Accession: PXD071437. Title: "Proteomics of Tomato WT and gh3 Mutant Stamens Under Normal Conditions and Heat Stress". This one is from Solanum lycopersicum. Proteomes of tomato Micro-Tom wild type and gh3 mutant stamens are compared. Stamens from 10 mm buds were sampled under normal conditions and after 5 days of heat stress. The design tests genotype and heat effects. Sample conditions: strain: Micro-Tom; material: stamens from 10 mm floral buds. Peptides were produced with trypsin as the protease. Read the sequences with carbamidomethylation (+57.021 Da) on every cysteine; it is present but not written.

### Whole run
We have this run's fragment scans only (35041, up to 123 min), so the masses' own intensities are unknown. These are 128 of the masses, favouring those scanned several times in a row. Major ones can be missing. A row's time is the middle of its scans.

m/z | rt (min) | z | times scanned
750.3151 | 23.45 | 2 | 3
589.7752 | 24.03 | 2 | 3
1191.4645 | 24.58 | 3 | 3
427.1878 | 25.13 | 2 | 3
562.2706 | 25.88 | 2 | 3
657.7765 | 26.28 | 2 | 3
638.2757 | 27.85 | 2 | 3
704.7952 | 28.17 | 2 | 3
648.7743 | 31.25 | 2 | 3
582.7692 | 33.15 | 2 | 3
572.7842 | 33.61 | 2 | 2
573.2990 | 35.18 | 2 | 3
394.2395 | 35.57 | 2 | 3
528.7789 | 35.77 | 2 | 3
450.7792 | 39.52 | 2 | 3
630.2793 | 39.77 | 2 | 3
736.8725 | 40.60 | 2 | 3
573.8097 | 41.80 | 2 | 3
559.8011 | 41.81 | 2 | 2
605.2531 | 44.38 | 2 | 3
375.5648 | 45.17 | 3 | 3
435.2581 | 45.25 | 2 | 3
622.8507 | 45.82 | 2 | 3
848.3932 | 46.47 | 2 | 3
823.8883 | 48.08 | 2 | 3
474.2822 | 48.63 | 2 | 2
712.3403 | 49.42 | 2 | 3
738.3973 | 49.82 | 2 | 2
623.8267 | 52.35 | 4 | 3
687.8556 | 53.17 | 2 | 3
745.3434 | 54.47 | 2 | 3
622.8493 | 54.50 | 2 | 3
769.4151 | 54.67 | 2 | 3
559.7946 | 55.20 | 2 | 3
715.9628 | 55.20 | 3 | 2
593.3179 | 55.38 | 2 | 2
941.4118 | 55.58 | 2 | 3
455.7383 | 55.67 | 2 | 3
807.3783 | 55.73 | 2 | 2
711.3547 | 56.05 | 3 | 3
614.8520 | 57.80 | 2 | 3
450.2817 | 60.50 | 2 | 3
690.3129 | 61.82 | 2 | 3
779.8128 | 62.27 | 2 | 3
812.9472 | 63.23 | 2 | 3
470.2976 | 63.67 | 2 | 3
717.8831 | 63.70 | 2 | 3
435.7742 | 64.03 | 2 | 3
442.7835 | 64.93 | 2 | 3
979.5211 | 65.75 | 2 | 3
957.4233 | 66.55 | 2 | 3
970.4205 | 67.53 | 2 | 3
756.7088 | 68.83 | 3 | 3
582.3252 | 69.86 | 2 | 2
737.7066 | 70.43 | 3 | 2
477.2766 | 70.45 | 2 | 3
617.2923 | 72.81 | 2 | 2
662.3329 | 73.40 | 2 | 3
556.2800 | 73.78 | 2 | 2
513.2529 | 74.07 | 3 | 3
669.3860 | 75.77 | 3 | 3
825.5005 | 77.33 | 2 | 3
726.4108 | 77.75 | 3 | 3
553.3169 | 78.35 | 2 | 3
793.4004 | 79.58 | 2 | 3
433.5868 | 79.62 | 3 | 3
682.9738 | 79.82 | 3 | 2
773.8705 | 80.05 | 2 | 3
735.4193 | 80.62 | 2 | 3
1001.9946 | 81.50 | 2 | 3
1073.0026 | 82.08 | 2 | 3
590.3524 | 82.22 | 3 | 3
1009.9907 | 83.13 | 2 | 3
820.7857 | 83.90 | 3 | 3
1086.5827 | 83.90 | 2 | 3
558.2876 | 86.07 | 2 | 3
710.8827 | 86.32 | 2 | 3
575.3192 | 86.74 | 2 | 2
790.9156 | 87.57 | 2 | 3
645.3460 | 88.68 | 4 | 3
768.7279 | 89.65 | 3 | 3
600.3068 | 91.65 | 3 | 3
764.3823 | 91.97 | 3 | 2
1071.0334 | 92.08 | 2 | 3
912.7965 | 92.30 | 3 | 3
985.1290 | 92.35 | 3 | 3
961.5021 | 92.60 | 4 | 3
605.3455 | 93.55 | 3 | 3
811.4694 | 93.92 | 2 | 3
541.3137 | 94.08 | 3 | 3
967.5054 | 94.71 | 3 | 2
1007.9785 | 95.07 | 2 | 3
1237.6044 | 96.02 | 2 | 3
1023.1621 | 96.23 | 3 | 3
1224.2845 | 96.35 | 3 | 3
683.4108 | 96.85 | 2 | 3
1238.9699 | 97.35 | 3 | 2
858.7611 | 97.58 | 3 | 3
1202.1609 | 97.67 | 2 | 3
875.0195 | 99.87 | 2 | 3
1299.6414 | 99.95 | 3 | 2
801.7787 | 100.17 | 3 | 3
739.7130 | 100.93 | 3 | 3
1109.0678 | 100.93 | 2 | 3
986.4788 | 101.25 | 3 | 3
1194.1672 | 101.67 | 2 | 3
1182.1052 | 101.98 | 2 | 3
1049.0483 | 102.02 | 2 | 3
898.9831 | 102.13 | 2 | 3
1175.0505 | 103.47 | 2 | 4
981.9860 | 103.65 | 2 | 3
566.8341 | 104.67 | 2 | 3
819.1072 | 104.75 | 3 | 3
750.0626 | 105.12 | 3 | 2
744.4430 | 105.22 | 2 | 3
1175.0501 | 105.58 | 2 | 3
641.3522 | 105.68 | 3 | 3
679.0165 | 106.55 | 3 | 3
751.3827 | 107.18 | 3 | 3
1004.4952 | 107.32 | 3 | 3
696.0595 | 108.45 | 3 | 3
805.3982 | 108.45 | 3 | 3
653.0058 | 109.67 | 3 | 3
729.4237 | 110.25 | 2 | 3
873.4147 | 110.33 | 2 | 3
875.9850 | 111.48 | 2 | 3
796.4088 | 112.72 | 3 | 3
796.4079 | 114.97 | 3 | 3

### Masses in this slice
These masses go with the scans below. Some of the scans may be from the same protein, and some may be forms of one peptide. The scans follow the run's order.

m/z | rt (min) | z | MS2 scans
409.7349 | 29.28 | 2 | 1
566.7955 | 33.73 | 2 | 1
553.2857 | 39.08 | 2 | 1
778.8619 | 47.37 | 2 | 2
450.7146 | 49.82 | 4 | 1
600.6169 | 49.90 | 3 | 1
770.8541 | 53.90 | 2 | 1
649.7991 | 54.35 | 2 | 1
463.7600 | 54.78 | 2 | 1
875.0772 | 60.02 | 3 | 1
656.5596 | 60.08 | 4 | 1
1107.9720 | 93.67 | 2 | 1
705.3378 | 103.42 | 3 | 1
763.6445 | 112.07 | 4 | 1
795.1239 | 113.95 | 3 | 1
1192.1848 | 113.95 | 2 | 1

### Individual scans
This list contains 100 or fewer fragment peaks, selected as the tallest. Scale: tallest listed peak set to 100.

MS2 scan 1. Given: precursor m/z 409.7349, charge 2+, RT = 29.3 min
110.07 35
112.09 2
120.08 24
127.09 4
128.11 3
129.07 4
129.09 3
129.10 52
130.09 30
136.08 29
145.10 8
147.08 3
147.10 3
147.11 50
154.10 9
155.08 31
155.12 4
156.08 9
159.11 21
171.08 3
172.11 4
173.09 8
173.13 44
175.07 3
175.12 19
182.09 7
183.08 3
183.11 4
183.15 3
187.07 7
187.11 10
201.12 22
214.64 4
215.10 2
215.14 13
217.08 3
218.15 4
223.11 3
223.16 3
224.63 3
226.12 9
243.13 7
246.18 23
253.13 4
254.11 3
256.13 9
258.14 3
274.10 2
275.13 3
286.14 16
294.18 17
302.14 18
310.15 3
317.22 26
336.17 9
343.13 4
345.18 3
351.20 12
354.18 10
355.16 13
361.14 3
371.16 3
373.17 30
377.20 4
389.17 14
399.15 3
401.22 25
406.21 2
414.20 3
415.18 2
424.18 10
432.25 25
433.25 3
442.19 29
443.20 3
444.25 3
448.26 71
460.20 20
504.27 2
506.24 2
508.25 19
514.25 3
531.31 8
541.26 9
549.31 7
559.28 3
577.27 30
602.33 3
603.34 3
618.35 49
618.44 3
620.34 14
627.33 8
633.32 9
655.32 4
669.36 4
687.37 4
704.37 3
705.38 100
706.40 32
Explained peaks:
129.10  y1-H2O
130.09  y1-NH3
147.11  y1
173.13  a2
183.11  b2-H2O
201.12  b2
246.18  y2
286.14  internal-VDA
302.14  internal-SVD
317.22  y3
373.17  internal-SVDA
389.17  internal-SSVD
432.25  y4
531.31  y5
618.35  y6
687.37  y7-H2O
705.38  y7
Call: ISSVDAVK (confidence 99%)
Source protein: Reticulon-like protein (LOC101260015, A0A3Q7G2N3)
Probably co-isolated: QAATPGFK [z=2] - y2 294.18, y3 351.20, y4 448.26, y5 549.31, y6 620.34

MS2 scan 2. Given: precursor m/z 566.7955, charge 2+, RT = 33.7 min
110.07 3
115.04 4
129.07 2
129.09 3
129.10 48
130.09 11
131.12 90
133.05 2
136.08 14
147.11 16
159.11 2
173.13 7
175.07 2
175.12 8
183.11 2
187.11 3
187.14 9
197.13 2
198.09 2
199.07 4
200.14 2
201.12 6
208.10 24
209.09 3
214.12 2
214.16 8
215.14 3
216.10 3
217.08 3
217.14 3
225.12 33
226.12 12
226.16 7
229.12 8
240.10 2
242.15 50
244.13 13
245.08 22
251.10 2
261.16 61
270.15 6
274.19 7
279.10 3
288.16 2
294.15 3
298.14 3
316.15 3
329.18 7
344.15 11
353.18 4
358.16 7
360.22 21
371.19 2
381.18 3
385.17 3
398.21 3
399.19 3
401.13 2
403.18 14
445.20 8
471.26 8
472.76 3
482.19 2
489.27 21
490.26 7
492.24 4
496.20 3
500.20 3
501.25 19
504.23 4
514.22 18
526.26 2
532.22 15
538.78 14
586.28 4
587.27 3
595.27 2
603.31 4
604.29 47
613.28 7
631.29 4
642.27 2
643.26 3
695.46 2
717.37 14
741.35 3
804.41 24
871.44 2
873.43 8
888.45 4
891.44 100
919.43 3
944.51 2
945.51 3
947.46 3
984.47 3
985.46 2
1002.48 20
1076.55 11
Explained peaks:
129.10  y1-H2O
130.09  y1-NH3
147.11  y1
173.13  internal-SI-CO
175.07  internal-SS
183.11  internal-SI-H2O
198.09  internal-QS-H2O
201.12  internal-SI
214.12  internal-VN
214.16  a2
216.10  internal-QS
217.08  internal-DE-CO
225.12  b2-NH3
229.12  internal-ID
242.15  b2
244.13  y2-NH3
245.08  internal-DE
261.16  y2
270.15  internal-SSI-H2O
288.16  internal-SSI
298.14  internal-SID-H2O
316.15  internal-SID
329.18  b3
344.15  internal-DEV
358.16  internal-IDE
360.22  y3
398.21  b4-H2O
399.19  b4-NH3
403.18  internal-SSID
471.26  y4-H2O
489.27  y4
501.25  y9-H2O++
586.28  y5-H2O
587.27  y5-NH3
604.29  y5
717.37  y6
804.41  y7
873.43  y8-H2O
891.44  y8
1002.48  y9-NH3
Call: LQSSIDEVNK (confidence 99%)
Source protein: phosphoglucomutase (alpha-D-glucose-1,6-bisphosphate-dependent) (LOC101267885, A0A3Q7G087)

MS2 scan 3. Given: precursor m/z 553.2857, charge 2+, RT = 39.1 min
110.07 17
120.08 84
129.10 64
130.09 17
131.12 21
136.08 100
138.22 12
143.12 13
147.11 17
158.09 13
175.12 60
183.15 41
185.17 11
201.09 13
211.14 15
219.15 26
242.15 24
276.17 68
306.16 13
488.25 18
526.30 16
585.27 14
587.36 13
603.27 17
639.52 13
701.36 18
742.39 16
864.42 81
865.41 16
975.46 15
Explained peaks:
136.08  Imm-Y
158.09  y1-NH3
175.12  y1
242.15  b2
276.17  y2
488.25  y4
701.36  y6
864.42  y7
975.46  y8-NH3
Call: LQYVNPDTR (confidence 99%)
Source protein: Uncharacterized protein (A0A3Q7H2B2)

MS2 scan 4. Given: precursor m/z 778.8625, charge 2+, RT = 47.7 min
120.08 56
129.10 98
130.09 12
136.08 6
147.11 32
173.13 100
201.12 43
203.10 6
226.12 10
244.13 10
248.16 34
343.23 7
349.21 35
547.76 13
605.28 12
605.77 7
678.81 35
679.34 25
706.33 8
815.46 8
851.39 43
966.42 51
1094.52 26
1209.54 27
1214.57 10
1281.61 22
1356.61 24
Explained peaks:
120.08  Imm-F
129.10  y1-H2O
130.09  y1-NH3
147.11  y1
173.13  a2
201.12  b2
203.10  internal-TT
244.13  internal-DK
248.16  y2
349.21  y3
547.76  y10++
605.28  y11++
678.81  y12++
851.39  y8
966.42  y9
1094.52  y10
1209.54  y11
1356.61  y12
Call: SLFDKDGDGCITTK (confidence 90%)
Source protein: Calmodulin (CALM1, P27161)

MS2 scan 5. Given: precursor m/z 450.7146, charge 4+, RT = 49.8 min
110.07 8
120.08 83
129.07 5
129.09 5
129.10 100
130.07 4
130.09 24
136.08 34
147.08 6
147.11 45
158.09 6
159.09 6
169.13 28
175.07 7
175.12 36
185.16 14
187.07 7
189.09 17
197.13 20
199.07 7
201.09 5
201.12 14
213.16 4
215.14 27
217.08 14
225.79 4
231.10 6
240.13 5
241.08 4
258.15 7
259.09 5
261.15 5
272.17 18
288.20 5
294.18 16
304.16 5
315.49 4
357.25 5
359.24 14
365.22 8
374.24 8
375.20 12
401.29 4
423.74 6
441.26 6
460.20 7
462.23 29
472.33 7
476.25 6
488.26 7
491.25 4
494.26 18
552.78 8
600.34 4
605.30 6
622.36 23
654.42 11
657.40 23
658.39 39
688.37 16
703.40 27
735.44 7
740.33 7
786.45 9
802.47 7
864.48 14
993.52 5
Explained peaks:
120.08  Imm-F
129.10  y1-H2O
130.09  y1-NH3
147.11  y1
294.18  y2
365.22  y3
423.74  y7-H2O++
476.25  y4-H2O
488.26  y8-H2O++
494.26  y4
552.78  y9-H2O++
605.30  y10++
622.36  y5
735.44  y6
864.48  y7
993.52  y8
Call: MKDTDSEEELKEAFK (confidence 99%)
Source protein: Calmodulin (CALM1, P27161)

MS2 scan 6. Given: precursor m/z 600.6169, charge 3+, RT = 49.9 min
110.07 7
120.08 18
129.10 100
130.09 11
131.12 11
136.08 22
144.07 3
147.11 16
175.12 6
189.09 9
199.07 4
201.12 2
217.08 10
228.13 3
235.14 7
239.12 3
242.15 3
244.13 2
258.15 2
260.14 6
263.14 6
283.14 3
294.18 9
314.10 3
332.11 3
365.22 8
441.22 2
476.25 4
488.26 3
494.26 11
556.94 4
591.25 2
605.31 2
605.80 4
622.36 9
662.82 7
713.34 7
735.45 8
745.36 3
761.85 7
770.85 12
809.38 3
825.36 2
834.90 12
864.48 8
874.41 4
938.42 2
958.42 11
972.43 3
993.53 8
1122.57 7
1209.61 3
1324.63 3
Same neutral mass as scan 5, in a different charge state and at about the same time. The peaks in common include scan 5's y2, y3, y4, y5, y6, y7, y8 and y10++.
Explained peaks:
120.08  Imm-F
129.10  y1-H2O
130.09  y1-NH3
147.11  y1
189.09  internal-DT-CO
199.07  internal-DT-H2O
217.08  internal-DT
244.13  internal-KD
260.14  b2
294.18  y2
314.10  internal-DTD-H2O
332.11  internal-DTD
365.22  y3
476.25  y4-H2O
488.26  y8-H2O++
494.26  y4
556.94  y14+++
591.25  b5
605.31  y10++
622.36  y5
662.82  y11++
713.34  y12++
735.45  y6
761.85  y13-H2O++
770.85  y13++
834.90  y14++
864.48  y7
993.53  y8
1122.57  y9
1209.61  y10
1324.63  y11
Call: MKDTDSEEELKEAFK (confidence 99%)
Source protein: Calmodulin (CALM1, P27161)

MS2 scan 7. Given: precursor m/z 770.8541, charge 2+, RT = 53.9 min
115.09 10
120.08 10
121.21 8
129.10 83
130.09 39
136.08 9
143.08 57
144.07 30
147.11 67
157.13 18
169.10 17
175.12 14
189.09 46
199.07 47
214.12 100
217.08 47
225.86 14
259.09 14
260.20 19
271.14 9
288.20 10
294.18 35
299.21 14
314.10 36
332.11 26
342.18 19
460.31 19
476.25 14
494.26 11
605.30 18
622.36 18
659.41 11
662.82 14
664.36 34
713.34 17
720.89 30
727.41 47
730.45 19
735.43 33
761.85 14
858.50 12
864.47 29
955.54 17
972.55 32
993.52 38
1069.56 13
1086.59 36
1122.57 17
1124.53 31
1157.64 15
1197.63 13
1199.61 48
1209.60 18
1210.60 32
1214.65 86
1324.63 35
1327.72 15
Relative to scan 6, this peptide measures about 259.14 Da lighter. The peaks in common include scan 6's y6, y8, y9, y10, y10++, y11, y11++ and y12++. Moved by the same mass: scan 6's b5 to 332.11 (b3 here).
Explained peaks:
120.08  Imm-F
129.10  y1-H2O
130.09  y1-NH3
147.11  y1
189.09  a2
199.07  b2-H2O
217.08  b2
294.18  y2
314.10  b3-H2O
332.11  b3
476.25  y4-H2O
494.26  y4
605.30  y10++
622.36  y5
662.82  y11++
713.34  y12++
735.43  y6
761.85  p-H2O++
993.52  y8
1122.57  y9
1209.60  y10
1324.63  y11
Call: DTDSEEELKEAFK (confidence 99%)
Source protein: Calmodulin (CALM1, P27161)
Probably co-isolated: AAAIGANNQAAQSILK [z=2] - b2 143.08, b3 214.12, y2 260.20, y4 460.31, y6 659.41, y7 730.45, y8 858.50, y9 972.55, y10 1086.59, y12 1214.65

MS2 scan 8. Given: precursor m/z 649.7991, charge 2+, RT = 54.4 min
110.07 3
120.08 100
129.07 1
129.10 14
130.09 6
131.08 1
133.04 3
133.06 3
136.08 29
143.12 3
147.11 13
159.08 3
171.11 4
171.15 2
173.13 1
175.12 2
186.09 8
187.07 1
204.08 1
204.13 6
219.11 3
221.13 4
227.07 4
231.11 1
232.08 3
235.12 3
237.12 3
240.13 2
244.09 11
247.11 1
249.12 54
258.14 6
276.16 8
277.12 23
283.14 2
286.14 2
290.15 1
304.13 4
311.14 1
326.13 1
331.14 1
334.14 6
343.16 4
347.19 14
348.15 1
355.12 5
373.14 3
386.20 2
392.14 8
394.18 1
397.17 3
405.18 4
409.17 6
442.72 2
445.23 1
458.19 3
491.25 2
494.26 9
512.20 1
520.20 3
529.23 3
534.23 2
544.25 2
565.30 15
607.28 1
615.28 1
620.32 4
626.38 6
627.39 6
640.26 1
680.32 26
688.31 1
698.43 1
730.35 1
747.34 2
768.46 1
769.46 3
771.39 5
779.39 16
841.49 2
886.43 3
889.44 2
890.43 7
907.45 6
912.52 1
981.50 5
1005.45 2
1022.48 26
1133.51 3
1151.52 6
Explained peaks:
120.08  Imm-F
129.10  y1-H2O
130.09  y1-NH3
147.11  y1
159.08  internal-DA-CO
187.07  internal-DA
219.11  internal-AF
244.09  internal-DQ
249.12  a2
258.14  y2-H2O
276.16  y2
277.12  b2
286.14  internal-VDA
290.15  internal-AFA
334.14  internal-DAF
343.16  internal-DQV
347.19  y3
348.15  internal-FAE
355.12  internal-EDQ-H2O
373.14  internal-EDQ
392.14  b3
405.18  internal-DAFA
445.23  y8-H2O++
458.19  internal-DQVD
494.26  y4
520.20  b4
565.30  y5
680.32  y6
779.39  y7
889.44  y8-H2O
890.43  y8-NH3
907.45  y8
1022.48  y9
1133.51  y10-H2O
1151.52  y10
Call: FEDQVDAFAEK (confidence 99%)
Source protein: Reticulon-like protein (LOC101260015, A0A3Q7G2N3)

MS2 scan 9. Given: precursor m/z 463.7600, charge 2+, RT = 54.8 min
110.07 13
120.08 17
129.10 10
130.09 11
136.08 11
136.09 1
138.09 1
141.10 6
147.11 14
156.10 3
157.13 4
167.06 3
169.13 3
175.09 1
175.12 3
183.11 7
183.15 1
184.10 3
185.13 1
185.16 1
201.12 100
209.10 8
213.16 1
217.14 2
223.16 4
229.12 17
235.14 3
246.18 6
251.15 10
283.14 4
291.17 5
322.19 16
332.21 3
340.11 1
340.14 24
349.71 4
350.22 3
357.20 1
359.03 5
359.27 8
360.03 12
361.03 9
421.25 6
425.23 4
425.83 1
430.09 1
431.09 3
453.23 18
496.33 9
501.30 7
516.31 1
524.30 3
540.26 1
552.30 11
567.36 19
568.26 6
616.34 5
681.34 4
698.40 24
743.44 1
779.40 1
Explained peaks:
110.07  Imm-H
129.10  y1-H2O
130.09  y1-NH3
147.11  y1
185.16  internal-LV-CO
201.12  a2
209.10  internal-AH
213.16  internal-LV
223.16  internal-HL-CO
229.12  b2
246.18  y2
251.15  internal-HL
322.19  internal-AHL
340.14  internal-MAH
349.71  y6++
350.22  internal-HLV
359.27  y3
421.25  internal-AHLV
453.23  internal-LMAH
496.33  y4
540.26  a5
567.36  y5
568.26  b5
681.34  b6
698.40  y6
Call: DLMAHLVK (confidence 99%)
Source protein: phosphoglucomutase (alpha-D-glucose-1,6-bisphosphate-dependent) (LOC101267885, A0A3Q7G087)

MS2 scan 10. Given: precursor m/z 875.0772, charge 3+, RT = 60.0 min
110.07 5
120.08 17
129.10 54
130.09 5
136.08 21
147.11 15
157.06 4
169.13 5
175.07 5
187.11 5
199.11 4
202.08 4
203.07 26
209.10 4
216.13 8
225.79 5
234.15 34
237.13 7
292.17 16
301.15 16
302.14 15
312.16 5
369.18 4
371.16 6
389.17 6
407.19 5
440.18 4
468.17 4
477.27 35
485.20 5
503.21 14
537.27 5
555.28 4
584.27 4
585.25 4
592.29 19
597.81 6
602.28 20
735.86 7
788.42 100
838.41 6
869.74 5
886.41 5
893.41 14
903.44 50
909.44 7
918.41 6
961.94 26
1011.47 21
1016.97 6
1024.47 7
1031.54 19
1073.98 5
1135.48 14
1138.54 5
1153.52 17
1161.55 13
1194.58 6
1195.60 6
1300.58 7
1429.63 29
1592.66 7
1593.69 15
Explained peaks:
110.07  Imm-H
120.08  Imm-F
129.10  y1-H2O
130.09  y1-NH3
136.08  Imm-Y
147.11  y1
175.07  a2
187.11  internal-VS
202.08  internal-SN
203.07  b2
209.10  internal-HA
216.13  y2-H2O
234.15  y2
237.13  internal-VH
292.17  internal-YK
301.15  internal-VSN
302.14  b3
312.16  internal-DPV
369.18  internal-PVDG
371.16  b4-H2O
389.17  b4
407.19  internal-YKD
477.27  y5
485.20  b5-H2O
503.21  b5
555.28  internal-PVDGSV
584.27  b6-H2O
585.25  b6-NH3
592.29  y6
597.81  y11++
602.28  b6
735.86  y13++
788.42  y8
838.41  b8
886.41  y9-NH3
893.41  y16++
903.44  y9
909.44  b9
918.41  b16++
961.94  y17++
1011.47  y18++
1024.47  b10
1031.54  y10
1073.98  b19++
1153.52  b11
1161.55  y21++
1194.58  y11
1300.58  b12
1429.63  b13
Call: SDVSNVVHADEFEYKDPVDGSVSK (confidence 99%)
Source protein: phosphoglucomutase (alpha-D-glucose-1,6-bisphosphate-dependent) (LOC101267885, A0A3Q7G087)

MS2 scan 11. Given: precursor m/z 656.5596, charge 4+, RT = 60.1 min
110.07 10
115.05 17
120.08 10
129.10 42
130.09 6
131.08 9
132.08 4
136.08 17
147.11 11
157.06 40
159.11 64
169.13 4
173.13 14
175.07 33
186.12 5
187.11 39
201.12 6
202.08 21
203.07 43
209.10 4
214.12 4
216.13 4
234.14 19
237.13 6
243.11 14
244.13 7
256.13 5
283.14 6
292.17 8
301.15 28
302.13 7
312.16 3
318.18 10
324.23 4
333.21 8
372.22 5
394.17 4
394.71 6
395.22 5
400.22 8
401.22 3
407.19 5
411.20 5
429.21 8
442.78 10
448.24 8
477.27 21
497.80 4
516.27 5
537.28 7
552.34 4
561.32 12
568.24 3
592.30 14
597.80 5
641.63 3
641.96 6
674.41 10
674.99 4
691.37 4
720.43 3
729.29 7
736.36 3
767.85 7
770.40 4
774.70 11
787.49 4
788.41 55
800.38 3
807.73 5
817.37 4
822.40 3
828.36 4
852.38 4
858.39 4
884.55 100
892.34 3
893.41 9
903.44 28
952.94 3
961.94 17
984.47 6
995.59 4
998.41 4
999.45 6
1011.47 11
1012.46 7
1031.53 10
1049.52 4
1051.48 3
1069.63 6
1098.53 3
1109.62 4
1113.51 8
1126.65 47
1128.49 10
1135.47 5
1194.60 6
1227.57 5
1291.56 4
Same neutral mass as scan 10, at another charge and at about the same time. Shared peaks include scan 10's y8, y9, y10, y11, y11++, y16++, y17++ and y18++.
Explained peaks:
110.07  Imm-H
120.08  Imm-F
129.10  y1-H2O
130.09  y1-NH3
136.08  Imm-Y
147.11  y1
175.07  a2
203.07  b2
216.13  y2-H2O
234.14  y2
302.13  b3
333.21  y3
394.71  y8++
400.22  internal-VSNV
407.19  internal-YKD
411.20  b8-NH3++
477.27  y5
516.27  y10++
592.30  y6
597.80  y11++
641.63  y17+++
641.96  y17+++ 13C
691.37  y7
770.40  y8-H2O
774.70  y21+++
788.41  y8
800.38  y14++
807.73  y22+++
852.38  b15-NH3++
893.41  y16++
903.44  y9
952.94  y17-H2O++
961.94  y17++
1011.47  y18++
1031.53  y10
1194.60  y11
Call: SDVSNVVHADEFEYKDPVDGSVSK (confidence 99%)
Source protein: phosphoglucomutase (alpha-D-glucose-1,6-bisphosphate-dependent) (LOC101267885, A0A3Q7G087)
Probably co-isolated: SVGGQPIIIDSVK [z=2] - b2 187.11, b3 244.13, b4 301.15, b5 429.21, y4 448.24, y5 561.32, y6 674.41, y7 787.49, y8 884.55, y10 1069.63, y11 1126.65

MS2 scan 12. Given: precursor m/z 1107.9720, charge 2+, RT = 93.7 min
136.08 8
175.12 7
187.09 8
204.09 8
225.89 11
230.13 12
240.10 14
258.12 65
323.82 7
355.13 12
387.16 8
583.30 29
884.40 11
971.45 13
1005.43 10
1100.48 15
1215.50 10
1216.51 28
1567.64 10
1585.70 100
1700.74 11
Explained peaks:
175.12  y1
230.13  a2
258.12  b2
387.16  b3
583.30  y4
884.40  y6
971.45  y7
1100.48  y8
1215.50  y9
1585.70  y13
1700.74  y14
Call: AWEQDPSSVDESWDNFFR (confidence 99%)
Source protein: 2-oxoglutarate dehydrogenase, mitochondrial (LOC101264112, A0A3Q7FX41)

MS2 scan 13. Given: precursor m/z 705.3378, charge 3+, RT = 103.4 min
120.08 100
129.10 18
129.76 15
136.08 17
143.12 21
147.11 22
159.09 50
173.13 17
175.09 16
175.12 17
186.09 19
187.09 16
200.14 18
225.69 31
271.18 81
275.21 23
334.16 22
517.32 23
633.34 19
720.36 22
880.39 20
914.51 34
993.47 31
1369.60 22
Explained peaks:
120.08  Imm-F
129.10  y1-H2O
147.11  y1
159.09  Imm-W
186.09  b3
275.21  y2
334.16  internal-FW
720.36  y6
880.39  y7
993.47  y8
1369.60  y11
Call: AGGLFWLDNFLCSNEDKK (confidence 90%)
Source protein: Methyltransferase type 11 domain-containing protein (K4D5L8)

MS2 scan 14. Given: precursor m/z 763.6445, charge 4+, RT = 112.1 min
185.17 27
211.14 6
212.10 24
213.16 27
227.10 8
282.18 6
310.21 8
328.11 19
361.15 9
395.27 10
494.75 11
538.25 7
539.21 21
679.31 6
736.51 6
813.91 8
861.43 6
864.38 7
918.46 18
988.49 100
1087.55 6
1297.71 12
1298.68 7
Explained peaks: nothing assigned
Call: no confident match

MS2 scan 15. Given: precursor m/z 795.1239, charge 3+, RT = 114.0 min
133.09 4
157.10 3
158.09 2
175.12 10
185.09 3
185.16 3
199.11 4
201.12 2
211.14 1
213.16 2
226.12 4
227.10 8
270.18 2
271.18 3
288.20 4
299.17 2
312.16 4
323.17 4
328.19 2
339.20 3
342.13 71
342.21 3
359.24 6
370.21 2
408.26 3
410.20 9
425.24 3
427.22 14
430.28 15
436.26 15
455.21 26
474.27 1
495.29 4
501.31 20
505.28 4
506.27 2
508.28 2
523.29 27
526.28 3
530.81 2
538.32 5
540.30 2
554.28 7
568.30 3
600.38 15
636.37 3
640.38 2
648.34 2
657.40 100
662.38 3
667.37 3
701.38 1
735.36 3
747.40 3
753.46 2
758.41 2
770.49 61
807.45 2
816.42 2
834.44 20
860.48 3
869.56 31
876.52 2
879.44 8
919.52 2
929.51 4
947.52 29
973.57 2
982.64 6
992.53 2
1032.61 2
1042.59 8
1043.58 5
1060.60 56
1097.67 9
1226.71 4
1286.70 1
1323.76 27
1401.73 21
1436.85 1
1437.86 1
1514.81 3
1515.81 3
Explained peaks:
157.10  a2
158.09  y1-NH3
175.12  y1
185.09  b2
185.16  internal-VI-CO
199.11  internal-PE-CO
211.14  internal-IP
213.16  internal-VI
226.12  internal-PQ
227.10  internal-PE
270.18  internal-VLG
271.18  y2-NH3
288.20  y2
299.17  internal-GVAA
312.16  internal-PDV
323.17  internal-PPQ
328.19  internal-DVI
339.20  internal-PQI
342.13  internal-PED
342.21  y3-NH3
359.24  y3
410.20  b4
425.24  internal-IPDV
430.28  y4
436.26  internal-PPQI
455.21  internal-LPED
495.29  a5
501.31  y5
505.28  b5-H2O
523.29  b5
538.32  internal-PDVIL
554.28  internal-PEDIV
600.38  y6
640.38  y7-NH3
648.34  internal-PPQIPD
657.40  y7
662.38  y13++
667.37  internal-PEDIVL
735.36  b7
753.46  y8-NH3
770.49  y8
816.42  b8-H2O
834.44  b8
869.56  y9
919.52  a9
929.51  b9-H2O
947.52  b9
982.64  y10
1032.61  a10
1042.59  b10-H2O
1043.58  b10-NH3
1060.60  b10
1097.67  y11
1226.71  y12
1286.70  b12
1323.76  y13
1401.73  b13
1436.85  y14
1437.86  y14 13C
1514.81  b14
1515.81  b14 13C
Call: SPPQIPDVILPEDIVLGVAAALR (confidence 99%)
Source protein: Reticulon-like protein (LOC101260015, A0A3Q7G2N3)

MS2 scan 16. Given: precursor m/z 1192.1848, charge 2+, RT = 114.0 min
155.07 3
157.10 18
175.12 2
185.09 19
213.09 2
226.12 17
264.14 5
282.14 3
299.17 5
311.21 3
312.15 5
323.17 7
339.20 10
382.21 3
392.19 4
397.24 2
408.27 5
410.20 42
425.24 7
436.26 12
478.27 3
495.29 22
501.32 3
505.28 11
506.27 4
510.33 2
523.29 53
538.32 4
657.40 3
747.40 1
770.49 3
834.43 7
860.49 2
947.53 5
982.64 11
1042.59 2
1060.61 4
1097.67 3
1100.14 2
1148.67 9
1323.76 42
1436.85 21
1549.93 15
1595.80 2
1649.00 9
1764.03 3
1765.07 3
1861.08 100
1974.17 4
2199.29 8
Same neutral mass as scan 15, in a different charge state and at about the same time. The peaks in common include that scan's y1, y5, y7, y8, y10, y11, y13 and y14.
Explained peaks:
157.10  a2
175.12  y1
185.09  b2
213.09  internal-PD
226.12  internal-PQ
264.14  b3-H2O
282.14  b3
299.17  internal-GVAA
312.15  internal-PDV
323.17  internal-PPQ
339.20  internal-PQI
382.21  a4
392.19  b4-H2O
410.20  b4
425.24  internal-IPDV
436.26  internal-PPQI
495.29  a5
501.32  y5
505.28  b5-H2O
523.29  b5
538.32  internal-PDVIL
657.40  y7
770.49  y8
834.43  b8
947.53  b9
982.64  y10
1042.59  b10-H2O
1060.61  b10
1097.67  y11
1100.14  y21++
1148.67  y22++
1323.76  y13
1436.85  y14
1549.93  y15
1649.00  y16
1764.03  y17
1861.08  y18
1974.17  y19
2199.29  y21
Call: SPPQIPDVILPEDIVLGVAAALR (confidence 99%)
Source protein: Reticulon-like protein (LOC101260015, A0A3Q7G2N3)

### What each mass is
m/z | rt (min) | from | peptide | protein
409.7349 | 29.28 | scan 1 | ISSVDAVK | Reticulon-like protein (A0A3Q7G2N3)
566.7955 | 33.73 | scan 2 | LQSSIDEVNK | phosphoglucomutase (alpha-D-glucose-1,6-bisphosphate-dependent) (A0A3Q7G087)
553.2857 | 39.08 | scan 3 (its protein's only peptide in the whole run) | LQYVNPDTR | Uncharacterized protein (A0A3Q7H2B2) (rests on one peptide)
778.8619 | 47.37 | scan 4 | SLFDKDGDGCITTK | CALM1
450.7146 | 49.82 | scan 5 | MKDTDSEEELKEAFK | CALM1
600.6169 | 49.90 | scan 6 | MKDTDSEEELKEAFK | CALM1
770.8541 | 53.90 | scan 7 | DTDSEEELKEAFK | CALM1
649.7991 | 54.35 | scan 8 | FEDQVDAFAEK | Reticulon-like protein (A0A3Q7G2N3)
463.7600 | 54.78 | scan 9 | DLMAHLVK | phosphoglucomutase (alpha-D-glucose-1,6-bisphosphate-dependent) (A0A3Q7G087)
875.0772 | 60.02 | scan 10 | SDVSNVVHADEFEYKDPVDGSVSK | phosphoglucomutase (alpha-D-glucose-1,6-bisphosphate-dependent) (A0A3Q7G087)
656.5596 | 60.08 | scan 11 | SDVSNVVHADEFEYKDPVDGSVSK | phosphoglucomutase (alpha-D-glucose-1,6-bisphosphate-dependent) (A0A3Q7G087)
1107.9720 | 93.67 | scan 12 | AWEQDPSSVDESWDNFFR | 2-oxoglutarate dehydrogenase, mitochondrial (A0A3Q7FX41)
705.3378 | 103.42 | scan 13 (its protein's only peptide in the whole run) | AGGLFWLDNFLCSNEDKK | Methyltransferase type 11 domain-containing protein (K4D5L8) (rests on one peptide)
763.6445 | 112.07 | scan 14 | unlabelled | -
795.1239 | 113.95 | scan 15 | SPPQIPDVILPEDIVLGVAAALR | Reticulon-like protein (A0A3Q7G2N3)
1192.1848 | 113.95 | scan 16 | SPPQIPDVILPEDIVLGVAAALR | Reticulon-like protein (A0A3Q7G2N3)

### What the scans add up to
- Scans 1, 8, 15 and 16: 3 peptides of Reticulon-like protein (LOC101260015, A0A3Q7G2N3). These scans cover residues 40-47, 130-152 and 214-224 of its 255 residues.
- Scans 2, 9, 10 and 11: 3 peptides of phosphoglucomutase (alpha-D-glucose-1,6-bisphosphate-dependent) (LOC101267885, A0A3Q7G087). These scans cover residues 460-477 and 484-507 of its 583 residues.
- Scans 4, 5, 6 and 7: 3 peptides of Calmodulin (CALM1, P27161). These scans cover residues 18-31 and 77-91 of its 149 residues.